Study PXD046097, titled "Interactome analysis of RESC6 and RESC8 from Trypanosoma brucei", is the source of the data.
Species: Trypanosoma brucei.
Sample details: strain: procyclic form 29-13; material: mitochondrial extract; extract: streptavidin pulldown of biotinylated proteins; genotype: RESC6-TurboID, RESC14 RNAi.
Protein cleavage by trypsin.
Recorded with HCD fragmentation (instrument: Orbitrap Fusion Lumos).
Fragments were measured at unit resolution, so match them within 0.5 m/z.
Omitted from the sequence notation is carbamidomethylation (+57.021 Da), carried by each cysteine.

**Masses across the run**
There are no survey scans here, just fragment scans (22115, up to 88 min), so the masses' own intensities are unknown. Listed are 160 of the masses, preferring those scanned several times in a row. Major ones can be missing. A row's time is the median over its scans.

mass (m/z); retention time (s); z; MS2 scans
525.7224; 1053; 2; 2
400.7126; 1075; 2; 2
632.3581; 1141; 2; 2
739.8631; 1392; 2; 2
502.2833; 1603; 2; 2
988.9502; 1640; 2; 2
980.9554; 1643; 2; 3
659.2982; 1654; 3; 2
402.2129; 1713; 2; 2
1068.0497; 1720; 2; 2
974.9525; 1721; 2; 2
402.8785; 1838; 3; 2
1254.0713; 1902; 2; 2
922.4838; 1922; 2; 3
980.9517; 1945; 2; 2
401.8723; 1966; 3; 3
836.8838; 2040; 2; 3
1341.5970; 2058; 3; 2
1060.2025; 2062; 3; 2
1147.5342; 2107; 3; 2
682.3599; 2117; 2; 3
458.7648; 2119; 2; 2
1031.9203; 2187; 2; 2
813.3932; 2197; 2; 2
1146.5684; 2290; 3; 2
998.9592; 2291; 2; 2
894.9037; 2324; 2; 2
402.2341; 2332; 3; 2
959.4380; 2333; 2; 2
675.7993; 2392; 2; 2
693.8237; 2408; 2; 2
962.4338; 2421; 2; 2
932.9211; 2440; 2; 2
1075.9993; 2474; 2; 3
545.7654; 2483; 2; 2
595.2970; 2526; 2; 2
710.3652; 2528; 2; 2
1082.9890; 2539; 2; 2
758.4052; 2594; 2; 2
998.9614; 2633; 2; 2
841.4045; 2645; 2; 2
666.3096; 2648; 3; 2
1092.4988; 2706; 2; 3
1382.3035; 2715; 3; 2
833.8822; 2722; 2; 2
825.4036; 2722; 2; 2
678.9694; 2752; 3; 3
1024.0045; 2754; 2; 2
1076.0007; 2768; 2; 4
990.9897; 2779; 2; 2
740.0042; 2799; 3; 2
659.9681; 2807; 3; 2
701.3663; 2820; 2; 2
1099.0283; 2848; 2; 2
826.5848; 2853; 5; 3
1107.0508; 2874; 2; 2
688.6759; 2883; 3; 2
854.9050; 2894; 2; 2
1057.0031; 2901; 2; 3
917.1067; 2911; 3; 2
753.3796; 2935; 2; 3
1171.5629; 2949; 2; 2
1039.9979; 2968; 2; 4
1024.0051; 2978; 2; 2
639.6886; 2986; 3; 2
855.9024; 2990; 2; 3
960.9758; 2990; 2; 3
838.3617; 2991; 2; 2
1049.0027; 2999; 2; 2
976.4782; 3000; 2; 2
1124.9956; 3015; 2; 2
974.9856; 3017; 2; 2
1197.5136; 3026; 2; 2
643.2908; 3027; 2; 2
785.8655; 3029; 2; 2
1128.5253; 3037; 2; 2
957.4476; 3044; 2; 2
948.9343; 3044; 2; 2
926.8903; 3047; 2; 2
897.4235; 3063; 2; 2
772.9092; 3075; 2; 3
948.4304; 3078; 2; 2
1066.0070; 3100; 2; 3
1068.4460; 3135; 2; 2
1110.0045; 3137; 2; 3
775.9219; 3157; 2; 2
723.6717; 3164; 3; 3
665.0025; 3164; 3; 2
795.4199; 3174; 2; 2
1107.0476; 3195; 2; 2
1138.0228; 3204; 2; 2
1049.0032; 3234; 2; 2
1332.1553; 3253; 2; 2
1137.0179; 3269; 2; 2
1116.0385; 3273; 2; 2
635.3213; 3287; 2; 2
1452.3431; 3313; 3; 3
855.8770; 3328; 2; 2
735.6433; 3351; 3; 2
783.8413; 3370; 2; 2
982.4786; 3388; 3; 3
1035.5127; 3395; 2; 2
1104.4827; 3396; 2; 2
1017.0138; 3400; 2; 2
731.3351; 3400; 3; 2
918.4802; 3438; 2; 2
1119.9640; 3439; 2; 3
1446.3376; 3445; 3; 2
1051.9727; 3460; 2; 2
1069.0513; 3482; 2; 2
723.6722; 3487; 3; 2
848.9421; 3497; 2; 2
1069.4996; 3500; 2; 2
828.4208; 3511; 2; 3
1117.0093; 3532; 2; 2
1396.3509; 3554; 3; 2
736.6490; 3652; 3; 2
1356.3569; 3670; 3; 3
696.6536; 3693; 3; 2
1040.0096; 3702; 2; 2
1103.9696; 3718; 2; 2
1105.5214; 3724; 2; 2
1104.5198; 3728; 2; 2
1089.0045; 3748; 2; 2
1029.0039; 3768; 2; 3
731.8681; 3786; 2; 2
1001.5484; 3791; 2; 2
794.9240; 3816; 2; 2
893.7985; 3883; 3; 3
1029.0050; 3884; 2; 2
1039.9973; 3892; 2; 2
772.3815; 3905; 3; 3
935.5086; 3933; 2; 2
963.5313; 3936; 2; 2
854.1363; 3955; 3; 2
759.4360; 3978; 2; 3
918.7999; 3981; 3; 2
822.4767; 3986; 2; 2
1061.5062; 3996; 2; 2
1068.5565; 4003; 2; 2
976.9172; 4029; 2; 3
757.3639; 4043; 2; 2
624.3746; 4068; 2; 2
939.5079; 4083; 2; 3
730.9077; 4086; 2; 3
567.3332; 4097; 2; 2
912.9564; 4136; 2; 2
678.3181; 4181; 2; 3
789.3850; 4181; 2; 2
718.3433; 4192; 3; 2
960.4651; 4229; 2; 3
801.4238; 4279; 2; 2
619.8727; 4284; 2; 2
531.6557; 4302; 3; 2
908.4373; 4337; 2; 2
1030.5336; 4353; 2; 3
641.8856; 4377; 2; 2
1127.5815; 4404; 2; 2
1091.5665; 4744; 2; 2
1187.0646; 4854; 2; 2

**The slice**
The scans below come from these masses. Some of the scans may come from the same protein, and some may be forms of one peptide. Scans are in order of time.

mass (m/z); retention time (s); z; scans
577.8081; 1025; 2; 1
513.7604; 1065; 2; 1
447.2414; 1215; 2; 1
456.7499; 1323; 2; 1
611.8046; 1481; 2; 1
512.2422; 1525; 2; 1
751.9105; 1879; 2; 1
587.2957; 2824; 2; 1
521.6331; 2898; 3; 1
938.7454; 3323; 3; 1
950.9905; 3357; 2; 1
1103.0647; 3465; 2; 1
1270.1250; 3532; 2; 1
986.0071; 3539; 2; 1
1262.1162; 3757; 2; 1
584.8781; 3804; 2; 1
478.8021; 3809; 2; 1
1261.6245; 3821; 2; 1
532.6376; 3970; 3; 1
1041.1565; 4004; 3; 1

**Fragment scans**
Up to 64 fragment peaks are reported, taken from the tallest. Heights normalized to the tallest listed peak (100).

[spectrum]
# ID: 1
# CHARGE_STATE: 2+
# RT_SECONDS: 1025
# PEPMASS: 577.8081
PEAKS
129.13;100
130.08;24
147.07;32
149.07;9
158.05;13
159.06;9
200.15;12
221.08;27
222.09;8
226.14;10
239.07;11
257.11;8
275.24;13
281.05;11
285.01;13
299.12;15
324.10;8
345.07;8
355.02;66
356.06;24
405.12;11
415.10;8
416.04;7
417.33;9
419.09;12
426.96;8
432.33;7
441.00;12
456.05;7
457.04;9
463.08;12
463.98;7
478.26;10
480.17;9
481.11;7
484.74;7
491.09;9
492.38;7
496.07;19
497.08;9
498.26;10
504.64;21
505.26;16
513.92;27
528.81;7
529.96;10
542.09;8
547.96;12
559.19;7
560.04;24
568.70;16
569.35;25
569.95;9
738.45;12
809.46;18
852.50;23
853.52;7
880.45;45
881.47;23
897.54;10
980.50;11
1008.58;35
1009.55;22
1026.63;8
Sequence: WHREEAAKK (fairly high, 90%)
Fragment annotation: 129.13 [y1-H2O]; 147.07 [y1]; 275.24 [y2]; 324.10 [b2]; 417.33 [y4]; 480.17 [b3]; 484.74 [y8^2]; 568.70 [precursor-H2O^2]; 738.45 [b5]; 809.46 [b6]; 880.45 [b7]; 881.47 [b7 13C]; 980.50 [a8]; 1008.58 [b8]; 1009.55 [b8 13C]

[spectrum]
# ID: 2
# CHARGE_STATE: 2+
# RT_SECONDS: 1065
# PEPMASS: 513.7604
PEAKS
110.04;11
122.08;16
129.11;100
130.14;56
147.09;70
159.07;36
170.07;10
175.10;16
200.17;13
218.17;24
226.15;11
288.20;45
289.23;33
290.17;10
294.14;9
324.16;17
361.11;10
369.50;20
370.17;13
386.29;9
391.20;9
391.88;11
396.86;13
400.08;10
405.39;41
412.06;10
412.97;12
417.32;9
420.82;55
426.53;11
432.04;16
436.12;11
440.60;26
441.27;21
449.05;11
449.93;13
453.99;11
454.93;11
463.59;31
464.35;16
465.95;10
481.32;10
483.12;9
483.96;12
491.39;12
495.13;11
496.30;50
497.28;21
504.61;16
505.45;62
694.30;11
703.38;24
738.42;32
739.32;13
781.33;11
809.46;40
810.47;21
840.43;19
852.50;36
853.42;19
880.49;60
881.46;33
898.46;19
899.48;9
Relative to scan 1, this peptide measures about 128.10 Da lighter. Recurring here: scan 1's b2, b5, b6, b7 and y1. Moved by the same mass, divided by the ion's charge: that scan's y4 to 289.23 (y3 here), y8^2 to 420.82 (y7^2 here).
Sequence: WHREEAAK (high, 99%)
Fragment annotation: 110.04 [imm(H)]; 129.11 [y1-H2O]; 147.09 [y1]; 200.17 [y2-H2O]; 218.17 [y2]; 289.23 [y3]; 324.16 [b2]; 405.39 [b6^2]; 420.82 [y7^2]; 703.38 [y6]; 738.42 [b5]; 739.32 [b5 13C]; 809.46 [b6]; 810.47 [b6 13C]; 840.43 [y7]; 880.49 [b7]; 881.46 [b7 13C]

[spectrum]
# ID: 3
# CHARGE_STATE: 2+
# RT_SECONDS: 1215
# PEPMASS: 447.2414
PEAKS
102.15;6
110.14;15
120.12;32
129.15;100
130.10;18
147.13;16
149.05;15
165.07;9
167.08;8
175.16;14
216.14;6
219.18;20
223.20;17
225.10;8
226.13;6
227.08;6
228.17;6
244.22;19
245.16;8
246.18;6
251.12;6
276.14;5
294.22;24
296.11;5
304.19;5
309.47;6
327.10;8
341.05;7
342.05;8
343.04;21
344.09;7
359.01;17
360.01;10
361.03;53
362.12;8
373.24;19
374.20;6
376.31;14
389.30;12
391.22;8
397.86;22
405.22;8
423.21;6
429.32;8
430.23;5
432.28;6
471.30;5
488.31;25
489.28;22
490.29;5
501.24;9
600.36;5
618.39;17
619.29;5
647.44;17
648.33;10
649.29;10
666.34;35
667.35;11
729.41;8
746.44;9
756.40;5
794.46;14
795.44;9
Sequence: VKNEEFK (high, 99%)
Fragment annotation: 120.12 [imm(F)]; 129.15 [y1-H2O]; 147.13 [y1]; 276.14 [y2-H2O]; 294.22 [y2]; 342.05 [b3]; 397.86 [y6^2]; 405.22 [y3-H2O]; 423.21 [y3]; 471.30 [b4]; 600.36 [b5]; 666.34 [y5]; 667.35 [y5 13C]; 729.41 [b6-H2O]; 794.46 [y6]; 795.44 [y6 13C]

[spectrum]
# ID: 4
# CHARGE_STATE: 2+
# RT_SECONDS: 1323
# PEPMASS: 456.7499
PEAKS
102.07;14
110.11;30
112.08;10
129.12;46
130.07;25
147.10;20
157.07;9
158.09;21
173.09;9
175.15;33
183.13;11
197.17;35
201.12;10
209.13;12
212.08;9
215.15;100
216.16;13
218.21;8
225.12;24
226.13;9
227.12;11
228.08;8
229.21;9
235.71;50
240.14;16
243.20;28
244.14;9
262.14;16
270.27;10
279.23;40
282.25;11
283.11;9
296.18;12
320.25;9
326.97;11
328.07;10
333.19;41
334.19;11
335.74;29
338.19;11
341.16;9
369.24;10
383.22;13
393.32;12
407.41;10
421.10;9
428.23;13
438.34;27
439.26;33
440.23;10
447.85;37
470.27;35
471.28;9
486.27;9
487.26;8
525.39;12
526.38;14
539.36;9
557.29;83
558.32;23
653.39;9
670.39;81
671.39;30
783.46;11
Sequence: EILSHASR (high, 99%)
Fragment annotation: 102.07 [a1]; 110.11 [imm(H)]; 158.09 [y1-NH3]; 175.15 [y1]; 215.15 [a2]; 225.12 [b2-H2O]; 235.71 [y4^2]; 243.20 [b2]; 262.14 [y2]; 279.23 [y5^2]; 333.19 [y3]; 335.74 [y6^2]; 338.19 [b3-H2O]; 447.85 [precursor-H2O^2]; 470.27 [y4]; 471.28 [y4 13C]; 557.29 [y5]; 558.32 [y5 13C]; 653.39 [y6-NH3]; 670.39 [y6]; 671.39 [y6 13C]; 783.46 [y7]

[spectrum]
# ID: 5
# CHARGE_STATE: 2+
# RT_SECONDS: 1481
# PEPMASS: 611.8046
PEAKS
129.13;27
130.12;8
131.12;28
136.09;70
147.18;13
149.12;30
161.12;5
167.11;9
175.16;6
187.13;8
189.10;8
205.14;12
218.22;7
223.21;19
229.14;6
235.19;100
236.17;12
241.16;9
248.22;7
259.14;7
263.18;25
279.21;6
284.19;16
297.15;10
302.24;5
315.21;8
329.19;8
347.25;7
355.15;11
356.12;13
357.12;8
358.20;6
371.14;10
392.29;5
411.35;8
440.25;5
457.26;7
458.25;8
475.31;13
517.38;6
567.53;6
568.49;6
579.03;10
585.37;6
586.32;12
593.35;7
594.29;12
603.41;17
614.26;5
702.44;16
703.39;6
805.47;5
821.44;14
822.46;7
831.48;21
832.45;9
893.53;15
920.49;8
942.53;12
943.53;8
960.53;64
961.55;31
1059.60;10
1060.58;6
Sequence: YVEEVQQEAK (high, 99%)
Fragment annotation: 129.13 [y1-H2O]; 147.18 [y1]; 218.22 [y2]; 235.19 [a2]; 263.18 [b2]; 302.24 [y5^2]; 329.19 [y3-H2O]; 347.25 [y3]; 392.29 [b3]; 457.26 [y4-H2O]; 458.25 [y4-NH3]; 475.31 [y4]; 585.37 [y5-H2O]; 586.32 [y5-NH3]; 603.41 [y5]; 702.44 [y6]; 703.39 [y6 13C]; 831.48 [y7]; 832.45 [y7 13C]; 942.53 [y8-H2O]; 960.53 [y8]; 961.55 [y8 13C]; 1059.60 [y9]; 1060.58 [y9 13C]

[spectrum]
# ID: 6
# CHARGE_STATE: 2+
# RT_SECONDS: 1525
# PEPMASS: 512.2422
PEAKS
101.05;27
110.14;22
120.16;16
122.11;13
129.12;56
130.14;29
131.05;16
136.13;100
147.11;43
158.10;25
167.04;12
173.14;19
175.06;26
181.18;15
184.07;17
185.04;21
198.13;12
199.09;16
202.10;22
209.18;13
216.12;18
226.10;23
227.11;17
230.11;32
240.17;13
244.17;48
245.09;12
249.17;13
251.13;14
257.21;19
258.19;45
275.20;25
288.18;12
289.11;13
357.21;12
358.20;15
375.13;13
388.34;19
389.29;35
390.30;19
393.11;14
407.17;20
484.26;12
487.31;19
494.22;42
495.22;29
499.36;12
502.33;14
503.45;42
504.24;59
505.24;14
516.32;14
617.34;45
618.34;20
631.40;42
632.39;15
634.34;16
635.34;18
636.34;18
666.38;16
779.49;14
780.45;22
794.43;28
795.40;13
Sequence: QDYLDNQK (high, 99%)
Fragment annotation: 101.05 [a1]; 129.12 [y1-H2O]; 136.13 [imm(Y)]; 147.11 [y1]; 216.12 [a2]; 226.10 [b2-H2O]; 244.17 [b2]; 257.21 [y2-H2O]; 258.19 [y2-NH3]; 275.20 [y2]; 389.29 [y3]; 407.17 [b3]; 502.33 [b4-H2O]; 503.45 [precursor-H2O^2]; 504.24 [y4]; 505.24 [y4 13C]; 617.34 [y5]; 618.34 [y5 13C]; 635.34 [b5]; 780.45 [y6]

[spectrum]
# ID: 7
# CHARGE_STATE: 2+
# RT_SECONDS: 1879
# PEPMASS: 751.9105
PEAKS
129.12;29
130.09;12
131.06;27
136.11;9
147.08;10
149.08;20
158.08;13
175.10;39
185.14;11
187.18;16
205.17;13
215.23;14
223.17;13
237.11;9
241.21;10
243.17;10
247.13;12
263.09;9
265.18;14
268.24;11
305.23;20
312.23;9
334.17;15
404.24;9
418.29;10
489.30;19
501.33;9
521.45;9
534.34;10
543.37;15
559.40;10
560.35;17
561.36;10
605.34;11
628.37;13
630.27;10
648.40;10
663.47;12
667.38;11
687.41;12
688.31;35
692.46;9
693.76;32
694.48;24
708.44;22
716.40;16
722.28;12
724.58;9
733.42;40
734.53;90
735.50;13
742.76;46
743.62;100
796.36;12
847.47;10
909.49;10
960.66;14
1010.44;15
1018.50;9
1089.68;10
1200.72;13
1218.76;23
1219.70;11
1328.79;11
Sequence: KREELLAASAMQR (high, 99%)
Fragment annotation: 175.10 [y1]; 268.24 [b2-NH3]; 543.37 [b4]; 663.47 [y6]; 688.31 [y12^2]; 734.53 [y7]; 735.50 [y7 13C]; 742.76 [precursor-H2O^2]; 847.47 [y8]; 960.66 [y9]; 1089.68 [y10]; 1200.72 [b11]; 1218.76 [y11]; 1219.70 [y11 13C]; 1328.79 [b12]

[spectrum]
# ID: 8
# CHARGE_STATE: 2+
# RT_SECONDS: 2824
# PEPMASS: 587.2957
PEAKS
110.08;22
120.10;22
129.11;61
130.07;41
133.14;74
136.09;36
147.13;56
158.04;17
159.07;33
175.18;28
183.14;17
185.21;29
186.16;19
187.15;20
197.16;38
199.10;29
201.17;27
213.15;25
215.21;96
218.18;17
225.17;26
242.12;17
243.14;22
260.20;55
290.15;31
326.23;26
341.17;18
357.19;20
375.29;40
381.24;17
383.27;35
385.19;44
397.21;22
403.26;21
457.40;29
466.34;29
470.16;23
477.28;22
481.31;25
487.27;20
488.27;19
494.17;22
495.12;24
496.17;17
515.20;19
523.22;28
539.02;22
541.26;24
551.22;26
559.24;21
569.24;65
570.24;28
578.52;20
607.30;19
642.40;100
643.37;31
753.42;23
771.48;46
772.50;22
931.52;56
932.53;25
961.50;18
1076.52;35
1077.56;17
Sequence: ELCEGPLDLK (high, 99%)
Fragment annotation: 129.11 [y1-H2O]; 147.13 [y1]; 215.21 [a2]; 225.17 [b2-H2O]; 242.12 [y2-H2O]; 243.14 [b2]; 260.20 [y2]; 375.29 [y3]; 385.19 [b3-H2O]; 403.26 [b3]; 466.34 [y8^2]; 578.52 [precursor-H2O^2]; 642.40 [y6]; 643.37 [y6 13C]; 753.42 [y7-H2O]; 771.48 [y7]; 772.50 [y7 13C]; 931.52 [y8]; 932.53 [y8 13C]

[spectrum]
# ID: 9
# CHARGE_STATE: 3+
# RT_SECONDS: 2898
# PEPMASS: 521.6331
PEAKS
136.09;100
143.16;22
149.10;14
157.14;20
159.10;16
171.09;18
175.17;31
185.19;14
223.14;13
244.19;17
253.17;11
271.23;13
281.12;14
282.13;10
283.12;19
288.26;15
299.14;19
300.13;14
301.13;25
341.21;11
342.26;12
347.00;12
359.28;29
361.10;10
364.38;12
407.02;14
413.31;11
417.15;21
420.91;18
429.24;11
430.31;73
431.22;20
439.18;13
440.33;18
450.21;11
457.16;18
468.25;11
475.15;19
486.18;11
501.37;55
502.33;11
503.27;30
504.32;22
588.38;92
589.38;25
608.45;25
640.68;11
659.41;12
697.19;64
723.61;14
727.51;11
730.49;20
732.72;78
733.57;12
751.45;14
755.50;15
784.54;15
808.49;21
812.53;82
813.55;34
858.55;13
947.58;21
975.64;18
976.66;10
Sequence: VALRPAFGYSAAALR (high, 99%)
Fragment annotation: 136.09 [imm(Y)]; 143.16 [a2]; 157.14 [y1-H2O]; 171.09 [b2]; 175.17 [y1]; 271.23 [y2-NH3]; 288.26 [y2]; 342.26 [y3-NH3]; 359.28 [y3]; 407.02 [b8^2]; 413.31 [y4-NH3]; 430.31 [y4]; 431.22 [y4 13C]; 440.33 [b4]; 501.37 [y5]; 502.33 [y5 13C]; 588.38 [y6]; 589.38 [y6 13C]; 608.45 [b6]; 640.68 [y12^2]; 697.19 [y13^2]; 732.72 [y14^2]; 751.45 [y7]; 755.50 [b7]; 808.49 [y8]; 812.53 [b8]; 813.55 [b8 13C]; 975.64 [b9]; 976.66 [b9 13C]

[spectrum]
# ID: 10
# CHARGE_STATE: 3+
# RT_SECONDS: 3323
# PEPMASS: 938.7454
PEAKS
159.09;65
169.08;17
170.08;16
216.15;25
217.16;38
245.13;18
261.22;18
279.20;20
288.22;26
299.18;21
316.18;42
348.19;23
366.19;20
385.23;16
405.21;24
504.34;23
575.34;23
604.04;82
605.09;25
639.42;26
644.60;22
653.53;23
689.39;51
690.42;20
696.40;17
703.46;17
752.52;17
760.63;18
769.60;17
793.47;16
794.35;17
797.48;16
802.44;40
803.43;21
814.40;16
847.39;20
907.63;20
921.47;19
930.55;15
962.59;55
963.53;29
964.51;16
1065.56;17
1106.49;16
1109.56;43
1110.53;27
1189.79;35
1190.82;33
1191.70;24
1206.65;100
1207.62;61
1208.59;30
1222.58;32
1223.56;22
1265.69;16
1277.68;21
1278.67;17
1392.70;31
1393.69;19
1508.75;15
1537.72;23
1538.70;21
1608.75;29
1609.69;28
Sequence: NDSGGGDLSLTSSTN[Deamidated]MFTSSGGVEFMGR isolated at M+2 (very low, 20%) / N[Deamidated]DSGGGDLSLTSSTNMFTSSGGVEFMGR isolated at M+2 (very low, 10%) / another sequence or form (medium, 70%)
Fragment annotation for the first candidate: 159.09 [b3^2]; 299.18 [b3-H2O]; 639.42 [y5]; 703.46 [y13^2]; 760.63 [y14^2 or b16-H2O^2]; 802.44 [y15-H2O^2]; 921.47 [y9-H2O]

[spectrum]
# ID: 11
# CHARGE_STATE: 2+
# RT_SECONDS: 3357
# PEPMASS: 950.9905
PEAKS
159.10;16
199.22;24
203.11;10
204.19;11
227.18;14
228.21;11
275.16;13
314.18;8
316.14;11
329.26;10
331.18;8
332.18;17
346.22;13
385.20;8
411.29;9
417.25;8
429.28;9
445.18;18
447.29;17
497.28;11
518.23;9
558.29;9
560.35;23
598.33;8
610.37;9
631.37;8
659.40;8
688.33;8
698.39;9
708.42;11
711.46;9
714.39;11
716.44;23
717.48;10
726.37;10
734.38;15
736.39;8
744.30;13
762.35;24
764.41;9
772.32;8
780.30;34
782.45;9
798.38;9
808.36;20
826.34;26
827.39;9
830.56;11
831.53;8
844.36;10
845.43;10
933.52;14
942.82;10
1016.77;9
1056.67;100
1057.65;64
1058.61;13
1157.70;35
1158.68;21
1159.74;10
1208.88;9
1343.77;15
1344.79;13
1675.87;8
Sequence: LLSDEWTPENGVLTAAGK (high, 99%)
Fragment annotation: 159.10 [imm(W)]; 199.22 [a2]; 204.19 [y2]; 227.18 [b2]; 275.16 [y3]; 314.18 [b3]; 329.26 [y4-NH3]; 346.22 [y4]; 411.29 [b4-H2O]; 429.28 [b4]; 447.29 [y5]; 558.29 [b5]; 560.35 [y6]; 659.40 [y7]; 698.39 [y8-H2O]; 716.44 [y8]; 717.48 [y8 13C]; 726.37 [b6-H2O]; 744.30 [b6]; 830.56 [y9]; 845.43 [b7]; 1056.67 [y11]; 1057.65 [y11 13C]; 1157.70 [y12]; 1158.68 [y12 13C]; 1343.77 [y13]; 1344.79 [y13 13C]

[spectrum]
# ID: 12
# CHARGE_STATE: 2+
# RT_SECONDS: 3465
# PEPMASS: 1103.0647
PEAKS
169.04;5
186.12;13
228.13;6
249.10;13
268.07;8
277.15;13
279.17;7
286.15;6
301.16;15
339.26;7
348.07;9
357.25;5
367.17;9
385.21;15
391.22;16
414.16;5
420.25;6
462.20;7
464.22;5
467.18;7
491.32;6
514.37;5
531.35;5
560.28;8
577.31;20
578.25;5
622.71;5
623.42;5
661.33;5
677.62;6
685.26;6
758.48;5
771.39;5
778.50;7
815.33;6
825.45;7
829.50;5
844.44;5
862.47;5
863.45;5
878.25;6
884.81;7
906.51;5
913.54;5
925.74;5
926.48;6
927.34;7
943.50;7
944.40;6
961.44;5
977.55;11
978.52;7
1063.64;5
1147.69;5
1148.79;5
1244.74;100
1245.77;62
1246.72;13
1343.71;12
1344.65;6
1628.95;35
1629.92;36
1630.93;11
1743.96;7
Sequence: YLNADPSTVPGIAQTWATTAK (high, 99%)
Fragment annotation: 249.10 [a2]; 277.15 [b2]; 301.16 [y3-H2O]; 391.22 [b3]; 420.25 [y4]; 462.20 [b4]; 491.32 [y5]; 560.28 [b5-NH3]; 577.31 [b5]; 578.25 [b5 13C]; 778.50 [y7]; 844.44 [b8-H2O]; 862.47 [b8]; 863.45 [y17-H2O^2]; 906.51 [y8]; 943.50 [b9-H2O]; 961.44 [b9]; 977.55 [y9]; 978.52 [y9 13C]; 1147.69 [y11]; 1244.74 [y12]; 1245.77 [y12 13C]; 1343.71 [y13]; 1344.65 [y13 13C]; 1628.95 [y16]; 1629.92 [y16 13C]; 1743.96 [y17]

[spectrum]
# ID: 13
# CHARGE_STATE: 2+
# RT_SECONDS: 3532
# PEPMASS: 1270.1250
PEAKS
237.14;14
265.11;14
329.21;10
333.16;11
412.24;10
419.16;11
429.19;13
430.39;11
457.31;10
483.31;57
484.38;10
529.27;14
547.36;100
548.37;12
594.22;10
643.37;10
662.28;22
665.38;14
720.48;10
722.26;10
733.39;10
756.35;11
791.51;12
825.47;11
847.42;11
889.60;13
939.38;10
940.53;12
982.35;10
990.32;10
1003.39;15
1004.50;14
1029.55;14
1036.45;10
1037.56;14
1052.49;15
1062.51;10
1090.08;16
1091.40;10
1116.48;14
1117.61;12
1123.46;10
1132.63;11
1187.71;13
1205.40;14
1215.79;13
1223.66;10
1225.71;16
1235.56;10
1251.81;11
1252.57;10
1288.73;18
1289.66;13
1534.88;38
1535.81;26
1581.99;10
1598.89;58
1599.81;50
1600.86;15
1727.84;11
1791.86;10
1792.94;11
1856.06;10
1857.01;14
Sequence: TYLSFAGAEPNVTALNGAVDPM[Oxidation]QR isolated at M+1 (fairly high, 95%)
Fragment annotation: 237.14 [a2]; 265.11 [b2]; 529.27 [y4-H2O]; 547.36 [y4]; 548.37 [y4 13C]; 594.22 [b5-H2O]; 662.28 [y5]; 665.38 [b6-H2O]; 722.26 [b7-H2O]; 889.60 [y8]; 940.53 [b9]; 1003.39 [y9]; 1037.56 [b10]; 1116.48 [y10]; 1117.61 [y10 13C]; 1123.46 [a11]; 1187.71 [y11]; 1288.73 [y12]; 1289.66 [y12 13C]; 1598.89 [y15]; 1599.81 [y15 13C]; 1727.84 [y16]; 1856.06 [y18]; 1857.01 [y18 13C]

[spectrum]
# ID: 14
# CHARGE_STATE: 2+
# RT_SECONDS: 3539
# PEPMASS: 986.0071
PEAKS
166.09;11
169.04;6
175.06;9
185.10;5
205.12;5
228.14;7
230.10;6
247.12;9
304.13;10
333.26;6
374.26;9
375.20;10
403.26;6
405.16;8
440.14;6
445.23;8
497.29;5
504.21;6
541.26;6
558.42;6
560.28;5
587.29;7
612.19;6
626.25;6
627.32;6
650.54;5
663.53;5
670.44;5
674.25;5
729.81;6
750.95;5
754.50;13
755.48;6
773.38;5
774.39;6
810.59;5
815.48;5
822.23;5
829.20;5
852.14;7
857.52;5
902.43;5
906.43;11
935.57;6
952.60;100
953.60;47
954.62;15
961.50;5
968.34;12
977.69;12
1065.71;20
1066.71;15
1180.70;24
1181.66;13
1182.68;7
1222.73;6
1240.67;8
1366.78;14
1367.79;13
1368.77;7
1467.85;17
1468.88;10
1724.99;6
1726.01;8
Sequence: VM[Oxidation]GAETWDIPTPVLAAQR (high, 99%)
Fragment annotation: 175.06 [y1]; 230.10 [b2-NH3]; 247.12 [b2]; 304.13 [b3]; 374.26 [y3]; 375.20 [b4]; 445.23 [y4]; 504.21 [b5]; 541.26 [y5-NH3]; 558.42 [y5]; 587.29 [b6-H2O]; 754.50 [y7]; 755.48 [y7 13C]; 773.38 [b7-H2O]; 774.39 [b7-NH3]; 906.43 [b8]; 935.57 [y9-NH3]; 952.60 [y9]; 953.60 [y9 13C]; 1065.71 [y10]; 1066.71 [y10 13C]; 1180.70 [y11]; 1181.66 [y11 13C]; 1366.78 [y12]; 1367.79 [y12 13C]; 1467.85 [y13]; 1468.88 [y13 13C]; 1724.99 [y16]; 1726.01 [y16 13C]

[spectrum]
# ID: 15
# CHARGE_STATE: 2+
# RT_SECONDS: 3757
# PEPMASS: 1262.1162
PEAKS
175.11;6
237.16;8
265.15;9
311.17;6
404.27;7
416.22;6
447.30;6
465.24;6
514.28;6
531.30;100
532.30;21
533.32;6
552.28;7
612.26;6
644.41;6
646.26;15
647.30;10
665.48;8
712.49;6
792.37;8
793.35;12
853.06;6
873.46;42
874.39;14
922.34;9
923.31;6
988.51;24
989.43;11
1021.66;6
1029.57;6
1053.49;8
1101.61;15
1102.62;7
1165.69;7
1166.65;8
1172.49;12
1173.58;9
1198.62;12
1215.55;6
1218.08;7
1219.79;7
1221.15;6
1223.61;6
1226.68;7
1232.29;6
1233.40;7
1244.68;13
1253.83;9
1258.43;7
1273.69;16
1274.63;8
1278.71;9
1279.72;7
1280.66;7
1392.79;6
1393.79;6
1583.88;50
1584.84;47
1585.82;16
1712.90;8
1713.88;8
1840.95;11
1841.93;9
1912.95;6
Sequence: TYLSFAGAEPNVTALN[Deamidated]GAVDPMQR (fairly high, 95%)
Fragment annotation: 175.11 [y1]; 237.16 [a2]; 265.15 [b2]; 416.22 [y3-H2O]; 447.30 [b4-H2O]; 465.24 [b4]; 514.28 [y4-NH3]; 531.30 [y4]; 532.30 [y4 13C]; 612.26 [b5]; 646.26 [y5]; 665.48 [b6-H2O]; 712.49 [a7]; 792.37 [y15^2]; 793.35 [b8-H2O]; 873.46 [y8]; 874.39 [y8 13C]; 922.34 [b9-H2O]; 923.31 [b9-H2O 13C]; 988.51 [y9]; 989.43 [y9 13C]; 1101.61 [y10]; 1102.62 [y10 13C]; 1172.49 [y11]; 1173.58 [y11 13C]; 1273.69 [y12]; 1274.63 [y12 13C]; 1583.88 [y15]; 1584.84 [y15 13C]; 1712.90 [y16]; 1713.88 [y16 13C]; 1840.95 [y18]; 1841.93 [y18 13C]

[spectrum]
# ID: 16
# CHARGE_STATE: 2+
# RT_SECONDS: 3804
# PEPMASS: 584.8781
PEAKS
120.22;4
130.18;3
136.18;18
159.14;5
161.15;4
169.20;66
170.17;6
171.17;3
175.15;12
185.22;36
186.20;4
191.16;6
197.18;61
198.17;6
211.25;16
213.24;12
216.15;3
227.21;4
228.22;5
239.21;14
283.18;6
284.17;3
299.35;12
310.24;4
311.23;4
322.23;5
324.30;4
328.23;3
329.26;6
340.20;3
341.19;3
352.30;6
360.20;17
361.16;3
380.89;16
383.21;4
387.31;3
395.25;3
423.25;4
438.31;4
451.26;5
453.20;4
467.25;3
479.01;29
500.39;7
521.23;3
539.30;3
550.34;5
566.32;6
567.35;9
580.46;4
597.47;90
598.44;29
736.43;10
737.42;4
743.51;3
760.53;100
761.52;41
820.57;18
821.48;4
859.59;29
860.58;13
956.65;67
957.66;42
Sequence: VLPVYPLLVR (high, 99%)
Fragment annotation: 136.18 [imm(Y)]; 175.15 [y1]; 185.22 [a2]; 213.24 [b2]; 299.35 [y5^2]; 310.24 [b3]; 380.89 [y6^2]; 387.31 [y3]; 479.01 [y8^2]; 500.39 [y4]; 580.46 [y5-NH3]; 597.47 [y5]; 598.44 [y5 13C]; 743.51 [y6-NH3]; 760.53 [y6]; 761.52 [y6 13C]; 859.59 [y7]; 860.58 [y7 13C]; 956.65 [y8]; 957.66 [y8 13C]

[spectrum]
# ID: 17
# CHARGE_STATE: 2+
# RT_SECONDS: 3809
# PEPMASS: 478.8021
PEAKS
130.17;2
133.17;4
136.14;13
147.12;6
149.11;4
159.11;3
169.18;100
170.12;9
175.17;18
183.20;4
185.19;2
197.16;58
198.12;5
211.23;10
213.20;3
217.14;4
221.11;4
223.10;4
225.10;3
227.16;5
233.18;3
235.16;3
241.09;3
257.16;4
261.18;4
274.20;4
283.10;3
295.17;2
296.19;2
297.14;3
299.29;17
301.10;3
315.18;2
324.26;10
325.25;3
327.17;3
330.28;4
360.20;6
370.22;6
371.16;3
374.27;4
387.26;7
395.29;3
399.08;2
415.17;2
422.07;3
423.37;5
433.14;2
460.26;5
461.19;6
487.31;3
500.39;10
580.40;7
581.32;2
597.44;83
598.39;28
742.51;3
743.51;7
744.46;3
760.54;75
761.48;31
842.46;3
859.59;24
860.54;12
Compared with scan 16, the neutral mass is about 212.15 Da lighter. Recurring here: scan 16's y1, y3, y4, y5, y5^2, y6 and y7.
Sequence: PVYPLLVR (high, 99%)
Fragment annotation: 136.14 [imm(Y)]; 169.18 [a2]; 175.17 [y1]; 197.16 [b2]; 257.16 [y2-NH3]; 274.20 [y2]; 299.29 [y5^2]; 360.20 [b3]; 370.22 [y3-NH3]; 387.26 [y3]; 500.39 [y4]; 580.40 [y5-NH3]; 581.32 [y5-NH3 13C]; 597.44 [y5]; 598.39 [y5 13C]; 742.51 [y6-H2O]; 743.51 [y6-NH3]; 744.46 [y6-NH3 13C]; 760.54 [y6]; 761.48 [y6 13C]; 859.59 [y7]; 860.54 [y7 13C]

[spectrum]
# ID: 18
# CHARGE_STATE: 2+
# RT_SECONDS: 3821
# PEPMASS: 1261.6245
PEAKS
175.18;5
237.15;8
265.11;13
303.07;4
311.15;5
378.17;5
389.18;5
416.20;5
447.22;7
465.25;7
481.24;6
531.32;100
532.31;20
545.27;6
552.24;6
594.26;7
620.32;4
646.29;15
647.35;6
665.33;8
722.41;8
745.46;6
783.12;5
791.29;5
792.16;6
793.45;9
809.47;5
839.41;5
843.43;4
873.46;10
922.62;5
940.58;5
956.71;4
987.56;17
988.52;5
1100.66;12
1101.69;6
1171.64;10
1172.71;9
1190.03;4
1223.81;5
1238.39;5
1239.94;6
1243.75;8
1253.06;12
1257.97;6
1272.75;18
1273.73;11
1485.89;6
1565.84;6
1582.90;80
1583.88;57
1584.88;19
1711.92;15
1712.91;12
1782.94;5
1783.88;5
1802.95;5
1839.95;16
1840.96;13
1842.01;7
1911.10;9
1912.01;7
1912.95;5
Relative to scan 15, this peptide measures about 0.98 Da lighter. Recurring here: scan 15's b2, b4, y1, y4, y5, y8 and y15^2.
Sequence: TYLSFAGAEPNVTALNGAVDPMQR (high, 99%)
Fragment annotation: 175.18 [y1]; 237.15 [a2]; 265.11 [b2]; 378.17 [b3]; 416.20 [y3-H2O]; 447.22 [b4-H2O]; 465.25 [b4]; 531.32 [y4]; 532.31 [y4 13C]; 594.26 [b5-H2O]; 646.29 [y5]; 647.35 [y5 13C]; 665.33 [b6-H2O]; 722.41 [b7-H2O]; 745.46 [y6]; 783.12 [y15-H2O^2]; 792.16 [y15^2]; 793.45 [b8-H2O]; 873.46 [y8]; 922.62 [b9-H2O]; 940.58 [b9]; 987.56 [y9]; 988.52 [y9 13C]; 1100.66 [y10]; 1101.69 [y10 13C]; 1171.64 [y11]; 1172.71 [y11 13C]; 1272.75 [y12]; 1273.73 [y12 13C]; 1485.89 [y14]; 1565.84 [y15-NH3]; 1582.90 [y15]; 1583.88 [y15 13C]; 1711.92 [y16]; 1712.91 [y16 13C]; 1782.94 [y17]; 1783.88 [y17 13C]; 1839.95 [y18]; 1840.96 [y18 13C]; 1911.10 [y19]; 1912.01 [y19 13C]

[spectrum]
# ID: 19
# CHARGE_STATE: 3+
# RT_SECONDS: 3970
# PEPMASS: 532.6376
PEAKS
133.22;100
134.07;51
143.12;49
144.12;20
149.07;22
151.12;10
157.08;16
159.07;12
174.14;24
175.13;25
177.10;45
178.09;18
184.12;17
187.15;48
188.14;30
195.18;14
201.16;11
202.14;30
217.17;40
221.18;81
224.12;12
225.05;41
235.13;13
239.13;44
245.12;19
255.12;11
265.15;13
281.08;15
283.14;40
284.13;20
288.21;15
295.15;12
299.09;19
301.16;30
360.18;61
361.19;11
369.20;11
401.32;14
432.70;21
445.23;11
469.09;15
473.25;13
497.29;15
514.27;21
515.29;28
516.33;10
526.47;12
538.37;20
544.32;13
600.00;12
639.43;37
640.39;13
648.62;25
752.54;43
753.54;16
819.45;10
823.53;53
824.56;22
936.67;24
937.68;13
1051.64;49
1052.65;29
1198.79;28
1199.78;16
Sequence: NSVPFDLALTHILR (high, 99%)
Fragment annotation: 174.14 [a2]; 175.13 [y1]; 184.12 [b2-H2O]; 201.16 [y3^2]; 202.14 [b2]; 283.14 [b3-H2O]; 288.21 [y2]; 301.16 [b3]; 401.32 [y3]; 469.09 [y8^2]; 526.47 [y9^2]; 538.37 [y4]; 600.00 [y10^2]; 639.43 [y5]; 640.39 [y5 13C]; 648.62 [y11^2]; 752.54 [y6]; 753.54 [y6 13C]; 823.53 [y7]; 824.56 [y7 13C]; 936.67 [y8]; 937.68 [y8 13C]; 1051.64 [y9]; 1052.65 [y9 13C]; 1198.79 [y10]; 1199.78 [y10 13C]

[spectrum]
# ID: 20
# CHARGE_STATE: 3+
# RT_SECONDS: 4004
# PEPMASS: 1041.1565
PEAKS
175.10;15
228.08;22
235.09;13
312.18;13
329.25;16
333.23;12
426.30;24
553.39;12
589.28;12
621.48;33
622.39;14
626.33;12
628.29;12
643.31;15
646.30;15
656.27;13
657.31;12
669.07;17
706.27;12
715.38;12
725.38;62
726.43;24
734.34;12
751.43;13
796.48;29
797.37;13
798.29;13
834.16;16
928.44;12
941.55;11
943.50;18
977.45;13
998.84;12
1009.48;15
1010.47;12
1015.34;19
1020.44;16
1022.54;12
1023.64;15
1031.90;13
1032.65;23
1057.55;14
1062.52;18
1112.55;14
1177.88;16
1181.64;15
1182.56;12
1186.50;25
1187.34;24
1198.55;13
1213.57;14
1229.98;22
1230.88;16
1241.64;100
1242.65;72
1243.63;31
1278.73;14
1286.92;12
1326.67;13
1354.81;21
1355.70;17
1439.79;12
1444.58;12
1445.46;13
Sequence: SM[Oxidation]GDGSLSPTIIQSTFELPSNFAPSDNHR (high, 99%)
Fragment annotation: 175.10 [y1]; 235.09 [b2]; 312.18 [y2]; 426.30 [y3]; 621.48 [y11^2]; 628.29 [y5]; 646.30 [b7-H2O]; 725.38 [y6]; 726.43 [y6 13C]; 751.43 [b8]; 796.48 [y7]; 797.37 [y7 13C]; 943.50 [y8]; 1057.55 [y9]; 1062.52 [b11]; 1186.50 [y21^2]; 1229.98 [y22^2]; 1241.64 [y11]; 1242.65 [y11 13C]; 1354.81 [y12]; 1355.70 [y12 13C]; 1444.58 [y27^2]

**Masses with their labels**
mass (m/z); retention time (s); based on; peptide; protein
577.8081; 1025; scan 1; WHREEAAKK; DUF4460 domain-containing protein (Q38FQ8)
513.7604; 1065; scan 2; WHREEAAK; DUF4460 domain-containing protein (Q38FQ8)
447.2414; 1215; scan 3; VKNEEFK; Tb08.26E13.310
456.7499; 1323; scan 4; EILSHASR; TRUD domain-containing protein (Q385G9)
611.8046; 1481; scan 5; YVEEVQQEAK; DUF4460 domain-containing protein (Q38FQ8)
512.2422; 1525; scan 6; QDYLDNQK; Tb08.26E13.310
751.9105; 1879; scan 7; KREELLAASAMQR; DUF4460 domain-containing protein (Q38FQ8)
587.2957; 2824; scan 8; ELCEGPLDLK; Tb07.21H15.440
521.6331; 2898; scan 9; VALRPAFGYSAAALR; Uncharacterized protein (Q387C3)
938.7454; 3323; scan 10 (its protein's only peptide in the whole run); NDSGGGDLSLTSSTN[Deamidated]MFTSSGGVEFMGR isolated at M+2 (only a guess); 25N14.80, if the peptide is right (rests on one peptide)
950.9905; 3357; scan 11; LLSDEWTPENGVLTAAGK; Fatty acyl CoA synthetase 4 (Q38FB7)
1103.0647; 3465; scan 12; YLNADPSTVPGIAQTWATTAK; TRUD domain-containing protein (Q385G9)
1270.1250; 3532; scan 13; TYLSFAGAEPNVTALNGAVDPM[Oxidation]QR isolated at M+1; Uncharacterized protein (Q387C3)
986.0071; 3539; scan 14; VM[Oxidation]GAETWDIPTPVLAAQR; Tb07.21H15.440
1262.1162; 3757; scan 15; TYLSFAGAEPNVTALN[Deamidated]GAVDPMQR; Uncharacterized protein (Q387C3)
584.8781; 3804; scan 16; VLPVYPLLVR; Uncharacterized protein (Q387C3)
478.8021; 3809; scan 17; PVYPLLVR; Uncharacterized protein (Q387C3)
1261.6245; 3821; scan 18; TYLSFAGAEPNVTALNGAVDPMQR; Uncharacterized protein (Q387C3)
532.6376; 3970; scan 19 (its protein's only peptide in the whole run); NSVPFDLALTHILR; Tb06.26G9.680 (rests on one peptide)
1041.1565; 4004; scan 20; SM[Oxidation]GDGSLSPTIIQSTFELPSNFAPSDNHR; DUF4460 domain-containing protein (Q38FQ8)

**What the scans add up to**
- Scans 1, 2, 5, 7 and 20: 5 peptides of DUF4460 domain-containing protein (Tb09.160.1280, Q38FQ8). These scans cover residues 91-119, 480-489, 492-504 and 620-628 of its 676 residues.
- Scans 3 and 6: 2 peptides of Succinate dehydrogenase subunit (Tb08.26E13.310, Q57X18). These scans cover residues 151-157 and 179-186 of its 333 residues.
- Scans 4 and 12: 2 peptides of TRUD domain-containing protein (Tb11.02.3800, Q385G9). These scans cover residues 198-205 and 316-336 of its 616 residues.
- Scans 8 and 14: 2 peptides of Uncharacterized protein (Tb07.21H15.440, Q57XR9). These scans cover residues 122-131 and 227-244 of its 300 residues.
- Scans 9, 13, 15, 16, 17 and 18: 4 peptides of Uncharacterized protein (Tb11.47.0020, Q387C3). These scans cover residues 234-272 and 386-395 of its 398 residues.